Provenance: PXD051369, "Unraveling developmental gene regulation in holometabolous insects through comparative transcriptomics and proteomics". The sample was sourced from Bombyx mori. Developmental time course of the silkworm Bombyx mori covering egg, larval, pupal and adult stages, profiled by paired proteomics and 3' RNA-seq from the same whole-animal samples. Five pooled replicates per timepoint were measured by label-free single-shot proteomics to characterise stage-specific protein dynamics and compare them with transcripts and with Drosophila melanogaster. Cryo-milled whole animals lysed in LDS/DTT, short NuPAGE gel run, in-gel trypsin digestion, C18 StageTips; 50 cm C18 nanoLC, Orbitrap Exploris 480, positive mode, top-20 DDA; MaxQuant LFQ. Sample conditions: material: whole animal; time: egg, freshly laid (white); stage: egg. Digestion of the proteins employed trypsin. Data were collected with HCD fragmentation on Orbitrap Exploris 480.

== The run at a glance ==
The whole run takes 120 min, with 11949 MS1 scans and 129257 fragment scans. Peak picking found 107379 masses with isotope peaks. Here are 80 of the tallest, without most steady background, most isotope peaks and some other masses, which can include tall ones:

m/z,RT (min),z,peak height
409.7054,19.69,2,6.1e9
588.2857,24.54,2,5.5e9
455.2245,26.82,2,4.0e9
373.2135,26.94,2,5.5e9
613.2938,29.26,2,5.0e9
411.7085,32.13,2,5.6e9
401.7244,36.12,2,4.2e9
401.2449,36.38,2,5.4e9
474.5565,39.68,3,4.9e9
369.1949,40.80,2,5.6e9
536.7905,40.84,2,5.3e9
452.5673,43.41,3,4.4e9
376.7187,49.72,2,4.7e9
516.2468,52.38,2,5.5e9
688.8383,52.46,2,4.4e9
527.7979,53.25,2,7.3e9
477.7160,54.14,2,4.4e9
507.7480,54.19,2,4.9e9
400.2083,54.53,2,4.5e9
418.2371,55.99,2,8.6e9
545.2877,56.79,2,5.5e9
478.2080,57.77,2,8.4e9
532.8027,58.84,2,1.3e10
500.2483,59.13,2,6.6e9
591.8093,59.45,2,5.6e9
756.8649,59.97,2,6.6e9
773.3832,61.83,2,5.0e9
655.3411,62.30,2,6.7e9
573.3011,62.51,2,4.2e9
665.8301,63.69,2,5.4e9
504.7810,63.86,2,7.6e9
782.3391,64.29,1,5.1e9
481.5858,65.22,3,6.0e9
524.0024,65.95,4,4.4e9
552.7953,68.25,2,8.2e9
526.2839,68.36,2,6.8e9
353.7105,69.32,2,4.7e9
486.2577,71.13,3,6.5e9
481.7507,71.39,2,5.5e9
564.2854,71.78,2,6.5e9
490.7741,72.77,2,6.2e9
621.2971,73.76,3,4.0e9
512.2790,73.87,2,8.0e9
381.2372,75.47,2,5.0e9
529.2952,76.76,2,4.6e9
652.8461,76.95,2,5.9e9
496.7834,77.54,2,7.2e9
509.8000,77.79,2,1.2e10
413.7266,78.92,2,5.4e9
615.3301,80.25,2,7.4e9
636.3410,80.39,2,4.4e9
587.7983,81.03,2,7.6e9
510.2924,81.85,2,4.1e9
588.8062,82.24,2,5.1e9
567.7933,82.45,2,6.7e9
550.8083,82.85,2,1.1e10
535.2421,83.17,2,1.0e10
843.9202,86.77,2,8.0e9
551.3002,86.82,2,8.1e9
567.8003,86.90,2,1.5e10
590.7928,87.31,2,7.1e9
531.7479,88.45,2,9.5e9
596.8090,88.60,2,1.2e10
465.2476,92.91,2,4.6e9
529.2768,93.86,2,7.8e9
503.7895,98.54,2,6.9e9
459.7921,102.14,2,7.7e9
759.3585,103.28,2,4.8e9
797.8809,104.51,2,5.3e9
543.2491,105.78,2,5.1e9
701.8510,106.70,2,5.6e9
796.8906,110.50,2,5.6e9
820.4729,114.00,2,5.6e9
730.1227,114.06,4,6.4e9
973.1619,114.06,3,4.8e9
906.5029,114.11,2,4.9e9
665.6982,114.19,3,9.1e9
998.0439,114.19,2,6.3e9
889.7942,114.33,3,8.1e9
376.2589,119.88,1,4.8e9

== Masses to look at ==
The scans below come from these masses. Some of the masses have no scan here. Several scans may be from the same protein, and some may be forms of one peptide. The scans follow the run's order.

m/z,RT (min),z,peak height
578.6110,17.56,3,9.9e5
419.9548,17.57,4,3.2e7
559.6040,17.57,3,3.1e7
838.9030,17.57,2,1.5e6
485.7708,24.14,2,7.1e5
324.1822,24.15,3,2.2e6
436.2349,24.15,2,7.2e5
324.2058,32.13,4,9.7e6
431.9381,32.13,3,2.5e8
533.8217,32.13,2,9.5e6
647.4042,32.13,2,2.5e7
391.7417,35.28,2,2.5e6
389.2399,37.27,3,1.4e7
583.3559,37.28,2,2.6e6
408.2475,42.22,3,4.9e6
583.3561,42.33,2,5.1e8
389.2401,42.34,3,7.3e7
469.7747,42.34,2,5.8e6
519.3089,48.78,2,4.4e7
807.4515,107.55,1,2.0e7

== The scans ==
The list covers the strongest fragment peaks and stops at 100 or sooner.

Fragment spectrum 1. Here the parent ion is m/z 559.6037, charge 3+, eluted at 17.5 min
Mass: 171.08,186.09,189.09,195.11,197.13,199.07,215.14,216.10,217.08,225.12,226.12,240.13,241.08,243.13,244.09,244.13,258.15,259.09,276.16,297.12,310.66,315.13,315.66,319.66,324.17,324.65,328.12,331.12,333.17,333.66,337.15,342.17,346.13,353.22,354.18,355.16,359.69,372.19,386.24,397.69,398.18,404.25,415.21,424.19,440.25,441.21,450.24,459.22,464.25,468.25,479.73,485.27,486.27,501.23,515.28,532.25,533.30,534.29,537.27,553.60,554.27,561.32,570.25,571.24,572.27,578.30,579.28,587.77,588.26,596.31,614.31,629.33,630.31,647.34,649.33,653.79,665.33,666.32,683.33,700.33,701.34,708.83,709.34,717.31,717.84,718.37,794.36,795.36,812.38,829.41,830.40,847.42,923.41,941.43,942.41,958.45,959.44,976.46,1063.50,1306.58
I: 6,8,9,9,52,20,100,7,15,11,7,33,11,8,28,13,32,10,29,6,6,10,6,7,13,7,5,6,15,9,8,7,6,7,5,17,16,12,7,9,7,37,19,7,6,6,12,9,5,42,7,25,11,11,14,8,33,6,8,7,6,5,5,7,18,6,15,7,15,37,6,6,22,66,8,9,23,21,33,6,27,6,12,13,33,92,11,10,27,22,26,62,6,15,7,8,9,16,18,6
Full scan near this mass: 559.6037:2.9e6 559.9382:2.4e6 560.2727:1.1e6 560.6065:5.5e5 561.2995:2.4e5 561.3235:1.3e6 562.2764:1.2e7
Possible peptides:
#1 EIKDQSEEANEKEK (prob. 0.99)
Source protein: Heat shock protein hsp20.4 (Hsp20.4, Q9GSB6)
Peaks accounted for:
186.09,int. AN
189.09,int. SE-28
199.07,int. SE-18
215.14,a2
216.10,int. QS
217.08,int. SE
225.12,b2-18
241.08,int. EE-18
243.13,b2
244.09,int. DQ
244.13,int. KD
258.15,y2-18
259.09,int. EE
276.16,y2
297.12,int. EAN-18
315.13,int. EAN
315.66,y5-17^2
324.17,y5^2
328.12,int. SEE-18
331.12,int. DQS
342.17,b6-18^2
346.13,int. SEE
353.22,b3-18
359.69,y6^2
372.19,int. KDQ
386.24,y3-18
404.25,y3
415.21,y7-18^2
459.22,int. KDQS
468.25,b4-18
479.73,y8-18^2
485.27,int. IKDQ
501.23,int. NEKE
515.28,y4-18
532.25,y9^2
533.30,y4
553.60,prec-18^3
587.77,y10-17^2
596.31,b5-18
614.31,b5
629.33,y5-18
630.31,y5-17
647.34,y5
653.79,y11^2
683.33,b6-18
701.34,b6
708.83,y12-18^2
709.34,y12-17^2
717.84,y12^2
718.37,y6
812.38,b7-18
829.41,y7-18
830.40,b7
847.42,y7
941.43,b8-18
942.41,b8-17
958.45,y8-18
959.44,b8
976.46,y8
1063.50,y9
1306.58,y11

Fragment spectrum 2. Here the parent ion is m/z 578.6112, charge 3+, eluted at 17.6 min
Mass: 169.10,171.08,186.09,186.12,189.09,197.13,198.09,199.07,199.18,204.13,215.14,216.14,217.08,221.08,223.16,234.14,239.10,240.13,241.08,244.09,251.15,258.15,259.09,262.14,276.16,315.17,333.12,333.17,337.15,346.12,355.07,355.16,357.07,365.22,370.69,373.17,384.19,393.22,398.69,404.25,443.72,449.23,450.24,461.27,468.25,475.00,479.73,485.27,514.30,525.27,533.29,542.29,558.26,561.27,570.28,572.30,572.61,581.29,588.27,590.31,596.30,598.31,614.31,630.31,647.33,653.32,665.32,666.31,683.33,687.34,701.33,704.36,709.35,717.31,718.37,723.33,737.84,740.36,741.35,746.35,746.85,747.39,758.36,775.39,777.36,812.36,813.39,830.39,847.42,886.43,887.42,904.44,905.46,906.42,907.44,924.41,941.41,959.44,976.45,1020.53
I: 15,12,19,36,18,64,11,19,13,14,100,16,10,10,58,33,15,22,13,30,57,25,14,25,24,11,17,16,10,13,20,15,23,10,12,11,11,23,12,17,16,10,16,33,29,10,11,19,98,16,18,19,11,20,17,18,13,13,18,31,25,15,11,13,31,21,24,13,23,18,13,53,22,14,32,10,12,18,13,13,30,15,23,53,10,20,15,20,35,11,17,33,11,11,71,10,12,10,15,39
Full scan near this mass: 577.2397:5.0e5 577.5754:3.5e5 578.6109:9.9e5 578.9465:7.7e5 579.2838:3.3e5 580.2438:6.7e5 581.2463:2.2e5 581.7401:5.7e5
Possible peptides:
#1 EIKDQSEEANEK[Carbamidomethyl]EK (prob. 0.35)
#2 EIKDQSEEANEKEK[Carbamidomethyl] (prob. 0.35)
#3 another sequence or form (prob. 0.30)
Source protein: Heat shock protein hsp20.4 (Hsp20.4, Q9GSB6), if the peptide is right
Fragments explained for the first candidate:
215.14,a2
258.15,y2-18
276.16,y2
346.12,int. SEE
443.72,y7-18^2
461.27,y3
468.25,b4-18
485.27,int. IKDQ
572.30,y4-18
572.61,prec-18^3
590.31,y4
596.30,b5-18
614.31,b5
683.33,b6-18
687.34,y5-17
704.36,y5
737.84,y12-17^2
746.35,y12^2
758.36,y6-17
775.39,y6
830.39,b7
886.43,y7-18
887.42,y7-17
904.44,y7
941.41,b8-18
959.44,b8

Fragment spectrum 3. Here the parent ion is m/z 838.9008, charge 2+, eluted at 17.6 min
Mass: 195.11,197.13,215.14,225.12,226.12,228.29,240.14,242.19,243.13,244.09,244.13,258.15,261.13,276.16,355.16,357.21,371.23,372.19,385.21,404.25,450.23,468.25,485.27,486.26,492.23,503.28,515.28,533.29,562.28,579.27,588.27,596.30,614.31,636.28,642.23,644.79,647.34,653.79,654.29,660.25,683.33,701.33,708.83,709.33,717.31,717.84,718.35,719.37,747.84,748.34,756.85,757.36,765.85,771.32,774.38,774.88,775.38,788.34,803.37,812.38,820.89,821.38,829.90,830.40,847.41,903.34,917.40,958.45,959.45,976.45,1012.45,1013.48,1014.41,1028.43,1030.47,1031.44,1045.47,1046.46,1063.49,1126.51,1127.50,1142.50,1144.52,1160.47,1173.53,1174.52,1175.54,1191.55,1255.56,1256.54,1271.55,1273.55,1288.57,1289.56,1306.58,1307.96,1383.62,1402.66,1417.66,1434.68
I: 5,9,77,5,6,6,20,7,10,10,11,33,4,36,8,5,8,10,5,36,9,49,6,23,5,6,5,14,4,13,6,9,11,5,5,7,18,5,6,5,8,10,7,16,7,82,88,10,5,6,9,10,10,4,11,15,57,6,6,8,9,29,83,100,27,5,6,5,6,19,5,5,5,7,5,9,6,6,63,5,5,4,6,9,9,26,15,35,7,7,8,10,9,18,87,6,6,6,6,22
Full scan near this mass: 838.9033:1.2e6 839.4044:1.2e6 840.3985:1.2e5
The same neutral mass as scan 1, at another charge and at about the same time. The peaks in common include that scan's y3, y4, y5, y7, y9, y11, y11^2 and y12^2.
Possible peptides:
#1 EIKDQSEEANEKEK (prob. 0.99)
Source protein: Heat shock protein hsp20.4 (Hsp20.4, Q9GSB6)
Peaks accounted for:
215.14,a2
225.12,b2-18
242.19,int. IK
243.13,b2
244.09,int. DQ
244.13,int. KD
258.15,y2-18
276.16,y2
357.21,int. IKD
371.23,b3
372.19,int. KDQ
404.25,y3
468.25,b4-18
485.27,int. IKDQ
486.26,b4
515.28,y4-18
533.29,y4
596.30,b5-18
614.31,b5
644.79,y11-18^2
647.34,y5
653.79,y11^2
654.29,y11^2 isotope
683.33,b6-18
701.33,b12^2
708.83,y12-18^2
709.33,y12-17^2
717.84,y12^2
756.85,b13-18^2
765.85,b13^2
774.38,y13^2
774.88,y13^2 isotope
812.38,b7-18
829.90,prec-18^2
830.40,b7
847.41,y7
958.45,y8-18
959.45,b8
1012.45,b9-18
1030.47,b9
1045.47,y9-18
1046.46,y9-17
1063.49,y9
1126.51,b10-18
1127.50,b10-17
1144.52,b10
1173.53,y10-18
1174.52,y10-17
1191.55,y10
1256.54,b11-17
1273.55,b11
1288.57,y11-18
1289.56,y11-17
1306.58,y11
1383.62,b12-18
1417.66,y12-17
1434.68,y12

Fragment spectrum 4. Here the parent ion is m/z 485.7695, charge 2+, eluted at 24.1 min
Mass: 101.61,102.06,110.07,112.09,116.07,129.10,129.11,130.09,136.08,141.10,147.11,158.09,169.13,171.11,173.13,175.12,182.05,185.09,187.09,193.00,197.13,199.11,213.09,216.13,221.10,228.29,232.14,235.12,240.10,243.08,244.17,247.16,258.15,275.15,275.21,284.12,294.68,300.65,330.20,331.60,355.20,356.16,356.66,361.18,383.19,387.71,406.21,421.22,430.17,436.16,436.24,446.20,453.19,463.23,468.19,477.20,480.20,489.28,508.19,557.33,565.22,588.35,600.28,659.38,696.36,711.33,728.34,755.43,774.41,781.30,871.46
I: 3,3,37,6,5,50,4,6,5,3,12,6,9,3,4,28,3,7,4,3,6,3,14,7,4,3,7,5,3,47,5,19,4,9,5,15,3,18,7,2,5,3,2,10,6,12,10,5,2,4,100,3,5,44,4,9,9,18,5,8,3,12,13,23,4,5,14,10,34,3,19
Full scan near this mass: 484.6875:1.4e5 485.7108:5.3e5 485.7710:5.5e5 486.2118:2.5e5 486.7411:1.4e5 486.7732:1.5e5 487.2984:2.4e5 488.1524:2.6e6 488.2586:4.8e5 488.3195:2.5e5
Possible peptides:
#1 VPDAVKGER (prob. 0.99)
Source protein: Heat shock protein hsp20.4 (Hsp20.4, Q9GSB6)
Peaks accounted for:
102.06,E immonium
112.09,R-17 immonium
129.11,R immonium
158.09,y1-17
169.13,a2
175.12,y1
197.13,b2
284.12,int. PDA
294.68,y5^2
330.20,y6^2
355.20,a4
361.18,y3
383.19,b4
387.71,y7^2
436.24,y8^2
489.28,y4
588.35,y5
659.38,y6
774.41,y7
871.46,y8

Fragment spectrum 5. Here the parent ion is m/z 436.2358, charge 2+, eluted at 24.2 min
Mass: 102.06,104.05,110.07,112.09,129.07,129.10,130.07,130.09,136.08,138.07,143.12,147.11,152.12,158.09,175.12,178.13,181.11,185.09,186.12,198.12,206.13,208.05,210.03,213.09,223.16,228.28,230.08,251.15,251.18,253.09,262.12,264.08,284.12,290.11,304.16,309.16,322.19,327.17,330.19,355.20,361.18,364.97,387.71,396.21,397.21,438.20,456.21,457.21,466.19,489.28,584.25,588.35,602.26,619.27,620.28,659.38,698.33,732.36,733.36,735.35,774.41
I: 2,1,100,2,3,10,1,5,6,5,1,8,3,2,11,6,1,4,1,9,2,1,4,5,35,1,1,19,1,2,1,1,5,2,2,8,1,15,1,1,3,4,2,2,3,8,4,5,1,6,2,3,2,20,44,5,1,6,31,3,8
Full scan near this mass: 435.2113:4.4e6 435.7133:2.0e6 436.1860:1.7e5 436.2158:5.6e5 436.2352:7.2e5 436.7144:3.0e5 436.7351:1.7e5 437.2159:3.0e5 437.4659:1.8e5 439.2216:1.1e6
Relative to scan 4, this peptide measures about 99.07 Da lighter. The two peak together, so the shorter may have broken off the longer in the ion source. The peaks in common include scan 4's y1, y3, y4, y5, y6, y6^2, y7 and y7^2. Moved by the same mass: scan 4's b4 to 284.12 (b3 here).
Possible peptides:
#1 PDAVKGER (prob. 0.90)
Source protein: Heat shock protein hsp20.4 (Hsp20.4, Q9GSB6)
Peaks accounted for:
102.06,E immonium
112.09,R-17 immonium
158.09,y1-17
175.12,y1
185.09,a2
213.09,b2
284.12,b3
304.16,y2
330.19,y6^2
361.18,y3
387.71,y7^2
489.28,y4
588.35,y5
659.38,y6
774.41,y7

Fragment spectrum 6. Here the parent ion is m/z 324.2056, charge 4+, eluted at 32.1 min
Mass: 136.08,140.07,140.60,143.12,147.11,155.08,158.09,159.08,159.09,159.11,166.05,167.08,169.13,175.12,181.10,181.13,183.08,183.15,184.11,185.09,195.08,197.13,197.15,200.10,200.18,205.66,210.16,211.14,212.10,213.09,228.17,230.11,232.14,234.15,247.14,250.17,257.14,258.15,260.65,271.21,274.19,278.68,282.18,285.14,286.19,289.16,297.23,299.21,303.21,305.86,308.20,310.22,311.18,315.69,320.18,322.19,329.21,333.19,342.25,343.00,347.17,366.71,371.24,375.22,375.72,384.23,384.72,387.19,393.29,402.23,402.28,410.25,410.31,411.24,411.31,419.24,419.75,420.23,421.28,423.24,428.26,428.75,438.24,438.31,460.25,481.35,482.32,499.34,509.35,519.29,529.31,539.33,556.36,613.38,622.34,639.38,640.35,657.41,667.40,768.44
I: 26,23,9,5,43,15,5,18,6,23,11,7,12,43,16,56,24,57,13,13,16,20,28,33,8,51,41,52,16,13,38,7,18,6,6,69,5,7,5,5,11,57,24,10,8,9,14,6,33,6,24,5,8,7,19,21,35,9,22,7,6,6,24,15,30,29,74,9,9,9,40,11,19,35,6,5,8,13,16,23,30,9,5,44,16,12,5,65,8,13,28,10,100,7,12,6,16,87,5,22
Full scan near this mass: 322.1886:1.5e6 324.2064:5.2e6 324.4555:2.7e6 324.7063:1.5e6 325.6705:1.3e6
Possible peptides:
#1 KVPIAQTGPVRK (prob. 0.99)
Source protein: Heat shock protein hsp20.4 (Hsp20.4, Q9GSB6)
Peaks accounted for:
147.11,y1
155.08,int. GP
159.08,int. TG
200.10,int. AQ
200.18,a2
210.16,b2-18
211.14,b2-17
212.10,int. QT-18
228.17,b2
230.11,int. QT
250.17,y4^2
278.68,y5^2
282.18,int. PIA
286.19,y2-17
297.23,a3
303.21,y2
308.20,b3-17
310.22,int. VPI
329.21,y6^2
384.23,y7-18^2
384.72,y7-17^2
402.28,y3
410.31,a4
419.75,y8-18^2
421.28,b4-17
428.75,y8^2
438.31,b4
499.34,y4
539.33,y5-17
556.36,y5
657.41,y6
768.44,y7-17

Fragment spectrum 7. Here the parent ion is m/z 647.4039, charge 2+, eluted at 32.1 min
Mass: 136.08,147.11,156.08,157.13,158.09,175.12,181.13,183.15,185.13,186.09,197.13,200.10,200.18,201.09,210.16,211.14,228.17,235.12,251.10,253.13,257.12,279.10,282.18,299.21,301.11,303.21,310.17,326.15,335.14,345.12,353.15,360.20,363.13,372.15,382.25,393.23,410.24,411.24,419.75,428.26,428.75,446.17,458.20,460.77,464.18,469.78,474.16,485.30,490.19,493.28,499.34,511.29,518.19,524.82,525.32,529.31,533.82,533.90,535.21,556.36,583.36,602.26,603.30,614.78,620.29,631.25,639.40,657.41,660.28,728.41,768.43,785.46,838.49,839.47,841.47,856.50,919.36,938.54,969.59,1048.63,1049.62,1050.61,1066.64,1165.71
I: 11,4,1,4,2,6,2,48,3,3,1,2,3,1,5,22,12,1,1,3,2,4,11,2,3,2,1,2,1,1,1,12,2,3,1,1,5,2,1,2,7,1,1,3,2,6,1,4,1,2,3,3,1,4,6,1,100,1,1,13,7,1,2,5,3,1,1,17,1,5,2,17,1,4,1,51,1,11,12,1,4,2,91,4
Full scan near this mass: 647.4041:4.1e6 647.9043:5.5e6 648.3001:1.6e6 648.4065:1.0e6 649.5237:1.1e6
Same neutral mass as scan 6, in a different charge state and at about the same time. Shared peaks include that scan's b2, y1, y2, y4, y5, y6 and y8^2.
Possible peptides:
#1 KVPIAQTGPVRK (prob. 0.99)
Source protein: Heat shock protein hsp20.4 (Hsp20.4, Q9GSB6)
Peaks accounted for:
147.11,y1
157.13,int. IA-28
185.13,int. IA
197.13,int. VP
200.10,int. AQ
200.18,a2
210.16,b2-18
211.14,b2-17
228.17,b2
282.18,int. PIA
303.21,y2
410.24,int. PIAQ
419.75,y8-18^2
428.75,y8^2
485.30,y9^2
499.34,y4
511.29,int. PIAQT
524.82,y10-18^2
525.32,y10-17^2
533.82,y10^2
556.36,y5
583.36,y11^2
639.40,y6-18
657.41,y6
768.43,y7-17
785.46,y7
838.49,y8-18
839.47,y8-17
856.50,y8
969.59,y9
1048.63,y10-18
1049.62,y10-17
1066.64,y10
1165.71,y11

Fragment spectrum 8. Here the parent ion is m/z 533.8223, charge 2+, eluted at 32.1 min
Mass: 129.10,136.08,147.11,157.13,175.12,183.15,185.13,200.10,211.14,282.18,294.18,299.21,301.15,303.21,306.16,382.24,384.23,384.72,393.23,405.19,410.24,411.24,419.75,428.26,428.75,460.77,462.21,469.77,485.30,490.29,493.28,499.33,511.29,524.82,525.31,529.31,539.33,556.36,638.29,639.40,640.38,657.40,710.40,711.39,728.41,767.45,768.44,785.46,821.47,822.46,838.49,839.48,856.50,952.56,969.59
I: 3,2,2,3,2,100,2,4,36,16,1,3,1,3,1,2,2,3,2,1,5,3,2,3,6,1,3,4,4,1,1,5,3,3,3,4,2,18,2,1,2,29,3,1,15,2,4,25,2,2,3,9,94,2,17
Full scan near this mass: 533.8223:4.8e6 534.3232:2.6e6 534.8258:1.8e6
Relative to scan 7, this peptide measures about 227.16 Da lighter. The two peak together, so the shorter may have broken off the longer in the ion source. Recurring here: that scan's y4, y5, y6, y7, y8, y8^2, y9 and y9^2.
Possible peptides:
#1 PIAQTGPVRK (prob. 0.99)
Source protein: Heat shock protein hsp20.4 (Hsp20.4, Q9GSB6)
Peaks accounted for:
129.10,y1-18
147.11,y1
157.13,int. IA-28
183.15,a2
185.13,int. IA
200.10,int. AQ
211.14,b2
282.18,b3
301.15,int. AQT
303.21,y2
382.24,a4
384.23,y7-18^2
384.72,y7-17^2
393.23,y7^2
410.24,b4
419.75,y8-18^2
428.75,y8^2
460.77,b9^2
485.30,y9^2
493.28,b5-18
499.33,y4
511.29,b5
524.82,prec-18^2
525.31,prec-17^2
539.33,y5-17
556.36,y5
639.40,y6-18
640.38,y6-17
657.40,y6
767.45,y7-18
768.44,y7-17
785.46,y7
838.49,y8-18
839.48,y8-17
856.50,y8
952.56,y9-17
969.59,y9

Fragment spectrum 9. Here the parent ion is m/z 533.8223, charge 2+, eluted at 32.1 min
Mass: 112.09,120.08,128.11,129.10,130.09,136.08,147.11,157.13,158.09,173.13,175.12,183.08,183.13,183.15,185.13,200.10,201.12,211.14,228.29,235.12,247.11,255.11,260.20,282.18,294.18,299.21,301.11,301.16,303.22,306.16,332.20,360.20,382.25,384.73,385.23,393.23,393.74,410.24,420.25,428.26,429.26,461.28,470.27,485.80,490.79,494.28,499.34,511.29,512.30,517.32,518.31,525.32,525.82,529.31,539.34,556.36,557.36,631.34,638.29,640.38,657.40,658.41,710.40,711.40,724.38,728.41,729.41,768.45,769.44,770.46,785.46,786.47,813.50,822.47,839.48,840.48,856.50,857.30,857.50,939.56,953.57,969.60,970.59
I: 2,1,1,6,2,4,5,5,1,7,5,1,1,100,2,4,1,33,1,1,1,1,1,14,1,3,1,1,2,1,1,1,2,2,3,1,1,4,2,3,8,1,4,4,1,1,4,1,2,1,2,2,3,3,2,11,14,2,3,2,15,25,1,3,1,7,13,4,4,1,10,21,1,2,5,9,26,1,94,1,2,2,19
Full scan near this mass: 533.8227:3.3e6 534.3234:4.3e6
Same precursor as scan 8 and at about the same time. The peaks in common include scan 8's y2, y4, y5, y6, y7, y7^2, y8 and y9.
Possible peptides:
#1 PIAQTGPVRK (prob. 0.99)
Source protein: Heat shock protein hsp20.4 (Hsp20.4, Q9GSB6)
Peaks accounted for:
112.09,R-17 immonium
129.10,y1-18
130.09,y1-17
147.11,y1
157.13,int. IA-28
183.15,a2
185.13,int. IA
200.10,int. AQ
211.14,b2
282.18,b3
303.22,y2
384.73,y7-17^2
393.23,y7^2
410.24,b4
499.34,y4
511.29,b5
525.32,prec-17^2
556.36,y5
640.38,y6-17
657.40,y6
785.46,y7
839.48,y8-17
856.50,y8
969.60,y9

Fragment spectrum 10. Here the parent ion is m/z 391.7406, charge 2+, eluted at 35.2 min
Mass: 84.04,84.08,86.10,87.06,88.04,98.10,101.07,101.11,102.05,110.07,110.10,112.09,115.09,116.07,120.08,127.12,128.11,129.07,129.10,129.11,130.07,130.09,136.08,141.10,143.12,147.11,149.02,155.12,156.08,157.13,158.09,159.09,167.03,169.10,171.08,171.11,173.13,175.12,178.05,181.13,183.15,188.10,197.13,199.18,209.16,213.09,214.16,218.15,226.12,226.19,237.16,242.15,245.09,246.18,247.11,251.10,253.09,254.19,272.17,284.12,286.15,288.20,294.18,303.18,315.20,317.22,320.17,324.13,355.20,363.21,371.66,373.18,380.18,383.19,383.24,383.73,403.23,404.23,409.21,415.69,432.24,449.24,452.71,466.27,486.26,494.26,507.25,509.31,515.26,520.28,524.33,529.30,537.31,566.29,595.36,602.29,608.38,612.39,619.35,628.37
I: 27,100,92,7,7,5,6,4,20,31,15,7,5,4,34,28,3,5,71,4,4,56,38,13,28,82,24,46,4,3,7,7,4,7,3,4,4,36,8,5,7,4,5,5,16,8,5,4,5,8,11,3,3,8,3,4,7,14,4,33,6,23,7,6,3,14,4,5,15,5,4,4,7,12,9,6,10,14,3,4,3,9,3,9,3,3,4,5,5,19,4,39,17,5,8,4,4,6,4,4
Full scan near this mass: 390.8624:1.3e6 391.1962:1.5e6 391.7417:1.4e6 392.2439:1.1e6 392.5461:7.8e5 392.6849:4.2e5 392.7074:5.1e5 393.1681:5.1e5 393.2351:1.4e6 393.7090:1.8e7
Possible peptides:
#1 [Delta:H(2)C(2)]-KVPDAVK (prob. 0.90)
Source protein: Heat shock protein hsp20.4 (Hsp20.4, Q9GSB6)
Peaks accounted for:
84.08,K-17 immonium
88.04,D immonium
101.11,K immonium
127.12,a1
129.10,y1-18
130.09,y1-17
147.11,y1
155.12,b1
226.19,a2
237.16,b2-17
246.18,y2
254.19,b2
284.12,int. PDA
317.22,y3
383.19,int. VPDA
432.24,y4
449.24,b4-17
466.27,b4
509.31,a5
520.28,b5-17
529.30,y5
537.31,b5
619.35,b6-17
628.37,y6

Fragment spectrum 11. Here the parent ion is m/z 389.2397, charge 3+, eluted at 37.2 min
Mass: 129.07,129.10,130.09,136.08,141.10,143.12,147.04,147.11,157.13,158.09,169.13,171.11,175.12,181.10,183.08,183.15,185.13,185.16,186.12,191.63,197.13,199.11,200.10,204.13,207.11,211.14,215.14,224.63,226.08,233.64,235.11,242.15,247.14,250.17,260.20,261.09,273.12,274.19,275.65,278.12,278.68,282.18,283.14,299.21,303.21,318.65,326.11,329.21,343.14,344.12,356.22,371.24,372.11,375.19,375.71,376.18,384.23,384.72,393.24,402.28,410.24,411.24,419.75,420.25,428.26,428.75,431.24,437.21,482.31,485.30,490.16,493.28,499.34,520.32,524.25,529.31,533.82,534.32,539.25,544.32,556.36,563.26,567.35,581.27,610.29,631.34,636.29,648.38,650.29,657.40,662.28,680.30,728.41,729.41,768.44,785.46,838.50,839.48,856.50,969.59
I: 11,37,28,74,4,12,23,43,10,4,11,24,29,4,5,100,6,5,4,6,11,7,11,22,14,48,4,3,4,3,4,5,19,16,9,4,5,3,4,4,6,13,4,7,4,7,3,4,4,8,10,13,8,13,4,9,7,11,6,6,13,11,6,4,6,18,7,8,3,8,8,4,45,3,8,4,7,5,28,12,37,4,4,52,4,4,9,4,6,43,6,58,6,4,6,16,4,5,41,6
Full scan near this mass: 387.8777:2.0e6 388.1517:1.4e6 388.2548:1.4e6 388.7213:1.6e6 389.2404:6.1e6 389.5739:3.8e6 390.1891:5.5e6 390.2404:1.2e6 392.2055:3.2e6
Relative to scan 8, this peptide measures about 99.07 Da heavier. The peaks in common include that scan's y5, y6, y7, y7^2, y8, y8^2, y9 and y9^2.
Possible peptides:
#1 VPIAQTGPVRK (prob. 0.99)
Source protein: Heat shock protein hsp20.4 (Hsp20.4, Q9GSB6)
Peaks accounted for:
129.10,y1-18
130.09,y1-17
147.11,y1
169.13,a2
197.13,b2
250.17,y4^2
278.68,y5^2
282.18,int. PIA
303.21,y2
329.21,y6^2
356.22,y10^3
384.23,y7-18^2
384.72,y7-17^2
393.24,y7^2
402.28,y3
410.24,int. PIAQ
419.75,y8-18^2
428.75,y8^2
482.31,y4-17
485.30,y9^2
499.34,y4
533.82,y10^2
556.36,y5
657.40,y6
768.44,y7-17
785.46,y7
838.50,y8-18
839.48,y8-17
856.50,y8
969.59,y9

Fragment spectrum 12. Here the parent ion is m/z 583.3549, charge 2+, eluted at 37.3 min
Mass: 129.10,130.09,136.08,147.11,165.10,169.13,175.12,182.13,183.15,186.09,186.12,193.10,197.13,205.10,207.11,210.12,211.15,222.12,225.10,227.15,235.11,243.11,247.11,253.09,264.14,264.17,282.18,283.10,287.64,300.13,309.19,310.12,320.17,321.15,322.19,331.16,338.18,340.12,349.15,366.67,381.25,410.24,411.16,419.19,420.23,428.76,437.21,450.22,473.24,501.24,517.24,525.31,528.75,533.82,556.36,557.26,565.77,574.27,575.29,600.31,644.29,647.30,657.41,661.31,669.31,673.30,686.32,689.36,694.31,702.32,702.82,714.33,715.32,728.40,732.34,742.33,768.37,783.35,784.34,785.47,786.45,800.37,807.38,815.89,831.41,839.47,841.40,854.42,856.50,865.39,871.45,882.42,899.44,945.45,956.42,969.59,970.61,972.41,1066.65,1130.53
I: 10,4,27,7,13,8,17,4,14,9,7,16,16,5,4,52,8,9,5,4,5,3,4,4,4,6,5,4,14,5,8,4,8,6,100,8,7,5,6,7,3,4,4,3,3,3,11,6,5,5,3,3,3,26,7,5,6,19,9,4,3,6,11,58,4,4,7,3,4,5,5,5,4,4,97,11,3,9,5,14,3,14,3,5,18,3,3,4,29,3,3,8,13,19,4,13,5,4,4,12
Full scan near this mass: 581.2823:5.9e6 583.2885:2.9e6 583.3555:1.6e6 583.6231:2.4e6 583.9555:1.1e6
Same neutral mass as scan 11, at another charge and at about the same time. Recurring here: that scan's b2, y1, y5, y6, y8, y8^2, y9 and y10^2.
Possible peptides:
#1 VPIAQTGPVRK (prob. 0.90)
Source protein: Heat shock protein hsp20.4 (Hsp20.4, Q9GSB6)
Peaks accounted for:
129.10,y1-18
130.09,y1-17
147.11,y1
169.13,a2
197.13,b2
381.25,b4
428.76,y8^2
525.31,y10-17^2
533.82,y10^2
556.36,y5
657.41,y6
839.47,y8-17
856.50,y8
969.59,y9
1066.65,y10

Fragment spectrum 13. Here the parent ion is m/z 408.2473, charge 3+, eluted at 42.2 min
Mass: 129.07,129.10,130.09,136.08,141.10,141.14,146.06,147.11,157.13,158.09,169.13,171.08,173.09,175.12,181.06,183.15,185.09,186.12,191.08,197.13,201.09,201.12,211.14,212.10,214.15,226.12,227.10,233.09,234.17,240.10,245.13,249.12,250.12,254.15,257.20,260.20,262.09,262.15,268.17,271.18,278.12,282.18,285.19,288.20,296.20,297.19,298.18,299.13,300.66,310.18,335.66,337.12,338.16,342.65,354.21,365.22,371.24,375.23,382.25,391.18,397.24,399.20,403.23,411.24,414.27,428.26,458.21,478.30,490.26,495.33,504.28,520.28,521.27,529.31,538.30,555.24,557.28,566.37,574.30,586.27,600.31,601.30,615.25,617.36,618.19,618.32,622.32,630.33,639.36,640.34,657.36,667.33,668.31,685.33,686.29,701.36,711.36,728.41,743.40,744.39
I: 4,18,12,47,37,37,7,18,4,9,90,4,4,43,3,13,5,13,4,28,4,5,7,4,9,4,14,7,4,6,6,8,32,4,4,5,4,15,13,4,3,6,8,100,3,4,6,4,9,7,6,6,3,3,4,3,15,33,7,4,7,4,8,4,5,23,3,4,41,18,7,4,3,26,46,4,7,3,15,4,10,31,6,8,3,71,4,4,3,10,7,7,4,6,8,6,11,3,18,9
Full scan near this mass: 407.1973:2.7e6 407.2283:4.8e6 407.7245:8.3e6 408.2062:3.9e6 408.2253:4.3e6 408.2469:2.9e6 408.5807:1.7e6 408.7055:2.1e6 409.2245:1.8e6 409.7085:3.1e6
Possible peptides:
#1 K[Carbamidomethyl]VPIAQTGPVR (prob. 0.45)
#2 [Carbamidomethyl]-KVPIAQTGPVR (prob. 0.25)
#3 another sequence or form (prob. 0.30)
Source protein: Heat shock protein hsp20.4 (Hsp20.4, Q9GSB6), if the peptide is right
Fragments explained for the first candidate:
158.09,y1-17
175.12,y1
186.12,y3^2
257.20,a2
268.17,b2-17
285.19,b2
354.21,y3-17
365.22,b3-17
371.24,y3
382.25,b3
411.24,y4-17
428.26,y4
478.30,b4-17
495.33,b4
529.31,y5
566.37,b5
639.36,y6-18
640.34,y6-17
728.41,y7

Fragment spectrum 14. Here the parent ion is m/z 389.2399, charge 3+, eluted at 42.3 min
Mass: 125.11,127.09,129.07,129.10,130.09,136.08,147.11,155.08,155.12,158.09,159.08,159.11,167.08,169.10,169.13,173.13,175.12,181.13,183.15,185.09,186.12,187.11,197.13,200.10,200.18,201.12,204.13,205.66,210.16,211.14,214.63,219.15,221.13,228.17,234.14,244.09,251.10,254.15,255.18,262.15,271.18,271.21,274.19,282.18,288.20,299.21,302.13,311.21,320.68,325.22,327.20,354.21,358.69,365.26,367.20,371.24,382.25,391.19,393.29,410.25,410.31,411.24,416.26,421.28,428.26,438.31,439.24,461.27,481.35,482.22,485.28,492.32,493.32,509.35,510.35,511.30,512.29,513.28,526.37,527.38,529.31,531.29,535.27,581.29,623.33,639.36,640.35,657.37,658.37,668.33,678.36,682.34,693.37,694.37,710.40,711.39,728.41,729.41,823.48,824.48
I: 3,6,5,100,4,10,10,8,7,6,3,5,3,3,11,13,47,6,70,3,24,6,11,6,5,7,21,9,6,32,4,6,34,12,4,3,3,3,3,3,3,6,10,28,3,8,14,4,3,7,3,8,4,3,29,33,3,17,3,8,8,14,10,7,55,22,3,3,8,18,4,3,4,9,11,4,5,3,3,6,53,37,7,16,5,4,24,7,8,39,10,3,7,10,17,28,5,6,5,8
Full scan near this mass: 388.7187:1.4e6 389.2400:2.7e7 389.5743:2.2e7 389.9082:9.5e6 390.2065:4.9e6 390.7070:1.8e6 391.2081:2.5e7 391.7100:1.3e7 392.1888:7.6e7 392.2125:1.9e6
Compared with scan 7, the neutral mass is about 128.10 Da lighter. The peaks in common include scan 7's b2. Moved by the same mass: scan 7's y2 to 175.12 (y1 here), y4 to 371.24 (y3 here), y5 to 428.26 (y4 here), y6 to 529.31 (y5 here), y7 to 657.37 (y6 here).
Possible peptides:
#1 KVPIAQTGPVR (prob. 0.99)
Source protein: Heat shock protein hsp20.4 (Hsp20.4, Q9GSB6)
Peaks accounted for:
158.09,y1-17
175.12,y1
186.12,y3^2
200.18,a2
210.16,b2-18
211.14,b2-17
214.63,y4^2
228.17,b2
254.15,int. GPV
255.18,b5^2
274.19,y2
282.18,int. PIA
325.22,b3
354.21,y3-17
371.24,y3
410.25,y4-18
410.31,a4
411.24,y4-17
421.28,b4-17
428.26,y4
438.31,b4
481.35,a5
492.32,b5-17
509.35,b5
511.30,y5-18
529.31,y5
639.36,y6-18
640.35,y6-17
657.37,y6
710.40,y7-18
728.41,y7
823.48,y8-18

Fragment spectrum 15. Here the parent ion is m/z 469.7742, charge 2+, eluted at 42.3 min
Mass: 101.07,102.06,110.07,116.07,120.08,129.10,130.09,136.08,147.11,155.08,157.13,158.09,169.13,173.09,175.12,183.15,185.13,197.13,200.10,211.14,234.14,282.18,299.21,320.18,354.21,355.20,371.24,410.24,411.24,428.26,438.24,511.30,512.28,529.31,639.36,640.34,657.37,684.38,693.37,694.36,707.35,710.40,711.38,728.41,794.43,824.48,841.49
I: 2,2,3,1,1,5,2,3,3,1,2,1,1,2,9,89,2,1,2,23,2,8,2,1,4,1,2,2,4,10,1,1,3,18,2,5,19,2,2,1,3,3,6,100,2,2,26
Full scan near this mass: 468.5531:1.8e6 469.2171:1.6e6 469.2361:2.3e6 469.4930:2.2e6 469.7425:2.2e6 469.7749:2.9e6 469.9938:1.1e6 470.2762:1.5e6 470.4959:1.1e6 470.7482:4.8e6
Relative to scan 8, the neutral mass is about 128.10 Da lighter. Shared peaks include scan 8's b2, b3 and b4. Moved by the same mass: scan 8's y2 to 175.12 (y1 here), y4 to 371.24 (y3 here), y5 to 428.26 (y4 here), y6 to 529.31 (y5 here), y7 to 657.37 (y6 here).
Possible peptides:
#1 PIAQTGPVR (prob. 0.99)
Source protein: Heat shock protein hsp20.4 (Hsp20.4, Q9GSB6)
Peaks accounted for:
101.07,Q immonium
155.08,int. GP
157.13,int. IA-28
158.09,y1-17
169.13,int. PV-28
175.12,y1
183.15,a2
185.13,int. IA
197.13,int. PV
200.10,int. AQ
211.14,b2
282.18,b3
320.18,y6-18^2
354.21,y3-17
371.24,y3
410.24,b4
411.24,y4-17
428.26,y4
512.28,y5-17
529.31,y5
639.36,y6-18
640.34,y6-17
657.37,y6
710.40,y7-18
711.38,y7-17
728.41,y7
841.49,y8

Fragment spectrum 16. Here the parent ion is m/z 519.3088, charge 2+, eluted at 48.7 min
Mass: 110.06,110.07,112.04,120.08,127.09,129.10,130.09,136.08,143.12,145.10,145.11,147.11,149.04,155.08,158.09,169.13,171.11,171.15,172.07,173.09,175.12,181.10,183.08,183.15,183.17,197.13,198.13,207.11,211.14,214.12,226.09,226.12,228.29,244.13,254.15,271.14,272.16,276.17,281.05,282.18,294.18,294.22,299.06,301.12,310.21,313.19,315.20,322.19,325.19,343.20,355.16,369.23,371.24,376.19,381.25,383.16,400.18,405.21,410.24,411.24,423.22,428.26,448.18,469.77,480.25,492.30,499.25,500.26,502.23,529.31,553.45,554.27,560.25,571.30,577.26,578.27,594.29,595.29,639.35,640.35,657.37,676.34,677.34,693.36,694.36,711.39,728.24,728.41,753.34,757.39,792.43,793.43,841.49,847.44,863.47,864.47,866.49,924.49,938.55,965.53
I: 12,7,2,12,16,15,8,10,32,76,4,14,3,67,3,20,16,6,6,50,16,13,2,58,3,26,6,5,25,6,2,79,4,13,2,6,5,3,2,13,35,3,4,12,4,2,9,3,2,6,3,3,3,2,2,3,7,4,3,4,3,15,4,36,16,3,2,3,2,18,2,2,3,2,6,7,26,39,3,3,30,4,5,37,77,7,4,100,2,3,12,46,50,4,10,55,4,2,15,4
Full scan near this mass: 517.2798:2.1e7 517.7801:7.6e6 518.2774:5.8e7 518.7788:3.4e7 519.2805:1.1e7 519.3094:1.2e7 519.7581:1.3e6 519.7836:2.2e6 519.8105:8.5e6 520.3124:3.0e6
Relative to scan 15, the neutral mass is about 99.07 Da heavier. Shared peaks include that scan's y1, y3, y4, y5, y6, y7 and y8. Moved by the same mass: scan 15's b2 to 310.21 (b3 here), b3 to 381.25 (b4 here).
Possible peptides:
#1 VPIAQTGPVR (prob. 0.99)
Source protein: Heat shock protein hsp20.4 (Hsp20.4, Q9GSB6)
Peaks accounted for:
158.09,y1-17
169.13,a2
175.12,y1
197.13,b2
254.15,int. GPV
282.18,int. PIA
310.21,b3
313.19,int. IAQ
371.24,y3
381.25,b4
410.24,int. PIAQ
411.24,y4-17
428.26,y4
469.77,y9^2
529.31,y5
640.35,y6-17
657.37,y6
711.39,y7-17
728.41,y7
841.49,y8
938.55,y9
Likely co-fragmented peptide: ATAVVNGEFK (2+), giving y1 147.11, b2 173.09, b3 244.13, y2 294.18, b4 343.20, y3 423.22, y4 480.25, y5 594.29, y6 693.36, y7 792.43, y8 863.47

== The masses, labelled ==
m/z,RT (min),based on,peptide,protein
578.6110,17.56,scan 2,EIKDQSEEANEK[Carbamidomethyl]EK (only a guess),"Hsp20.4, if the peptide is right"
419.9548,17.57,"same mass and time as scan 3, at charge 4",EIKDQSEEANEKEK,Hsp20.4
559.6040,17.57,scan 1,EIKDQSEEANEKEK,Hsp20.4
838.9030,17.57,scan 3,EIKDQSEEANEKEK,Hsp20.4
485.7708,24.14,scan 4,VPDAVKGER,Hsp20.4
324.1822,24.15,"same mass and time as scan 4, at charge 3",VPDAVKGER,Hsp20.4
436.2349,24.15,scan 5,PDAVKGER,Hsp20.4
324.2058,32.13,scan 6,KVPIAQTGPVRK,Hsp20.4
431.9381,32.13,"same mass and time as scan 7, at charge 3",KVPIAQTGPVRK,Hsp20.4
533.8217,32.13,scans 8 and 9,PIAQTGPVRK,Hsp20.4
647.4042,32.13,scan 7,KVPIAQTGPVRK,Hsp20.4
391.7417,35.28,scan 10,[Delta:H(2)C(2)]-KVPDAVK,Hsp20.4
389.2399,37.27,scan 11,VPIAQTGPVRK,Hsp20.4
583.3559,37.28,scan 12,VPIAQTGPVRK,Hsp20.4
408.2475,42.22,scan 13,K[Carbamidomethyl]VPIAQTGPVR (only a guess),"Hsp20.4, if the peptide is right"
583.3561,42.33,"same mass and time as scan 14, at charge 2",KVPIAQTGPVR,Hsp20.4
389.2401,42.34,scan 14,KVPIAQTGPVR,Hsp20.4
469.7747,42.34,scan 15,PIAQTGPVR,Hsp20.4
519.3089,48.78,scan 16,VPIAQTGPVR,Hsp20.4
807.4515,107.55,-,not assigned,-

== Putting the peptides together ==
- Scans 1, 3, 4, 5, 6, 7, 8, 9, 10, 11, 12, 14, 15 and 16: 10 peptides of Heat shock protein hsp20.4 (Hsp20.4, Q9GSB6). These scans cover residues 146-181 of its 181 residues. Scans 2 and 13 may belong here too.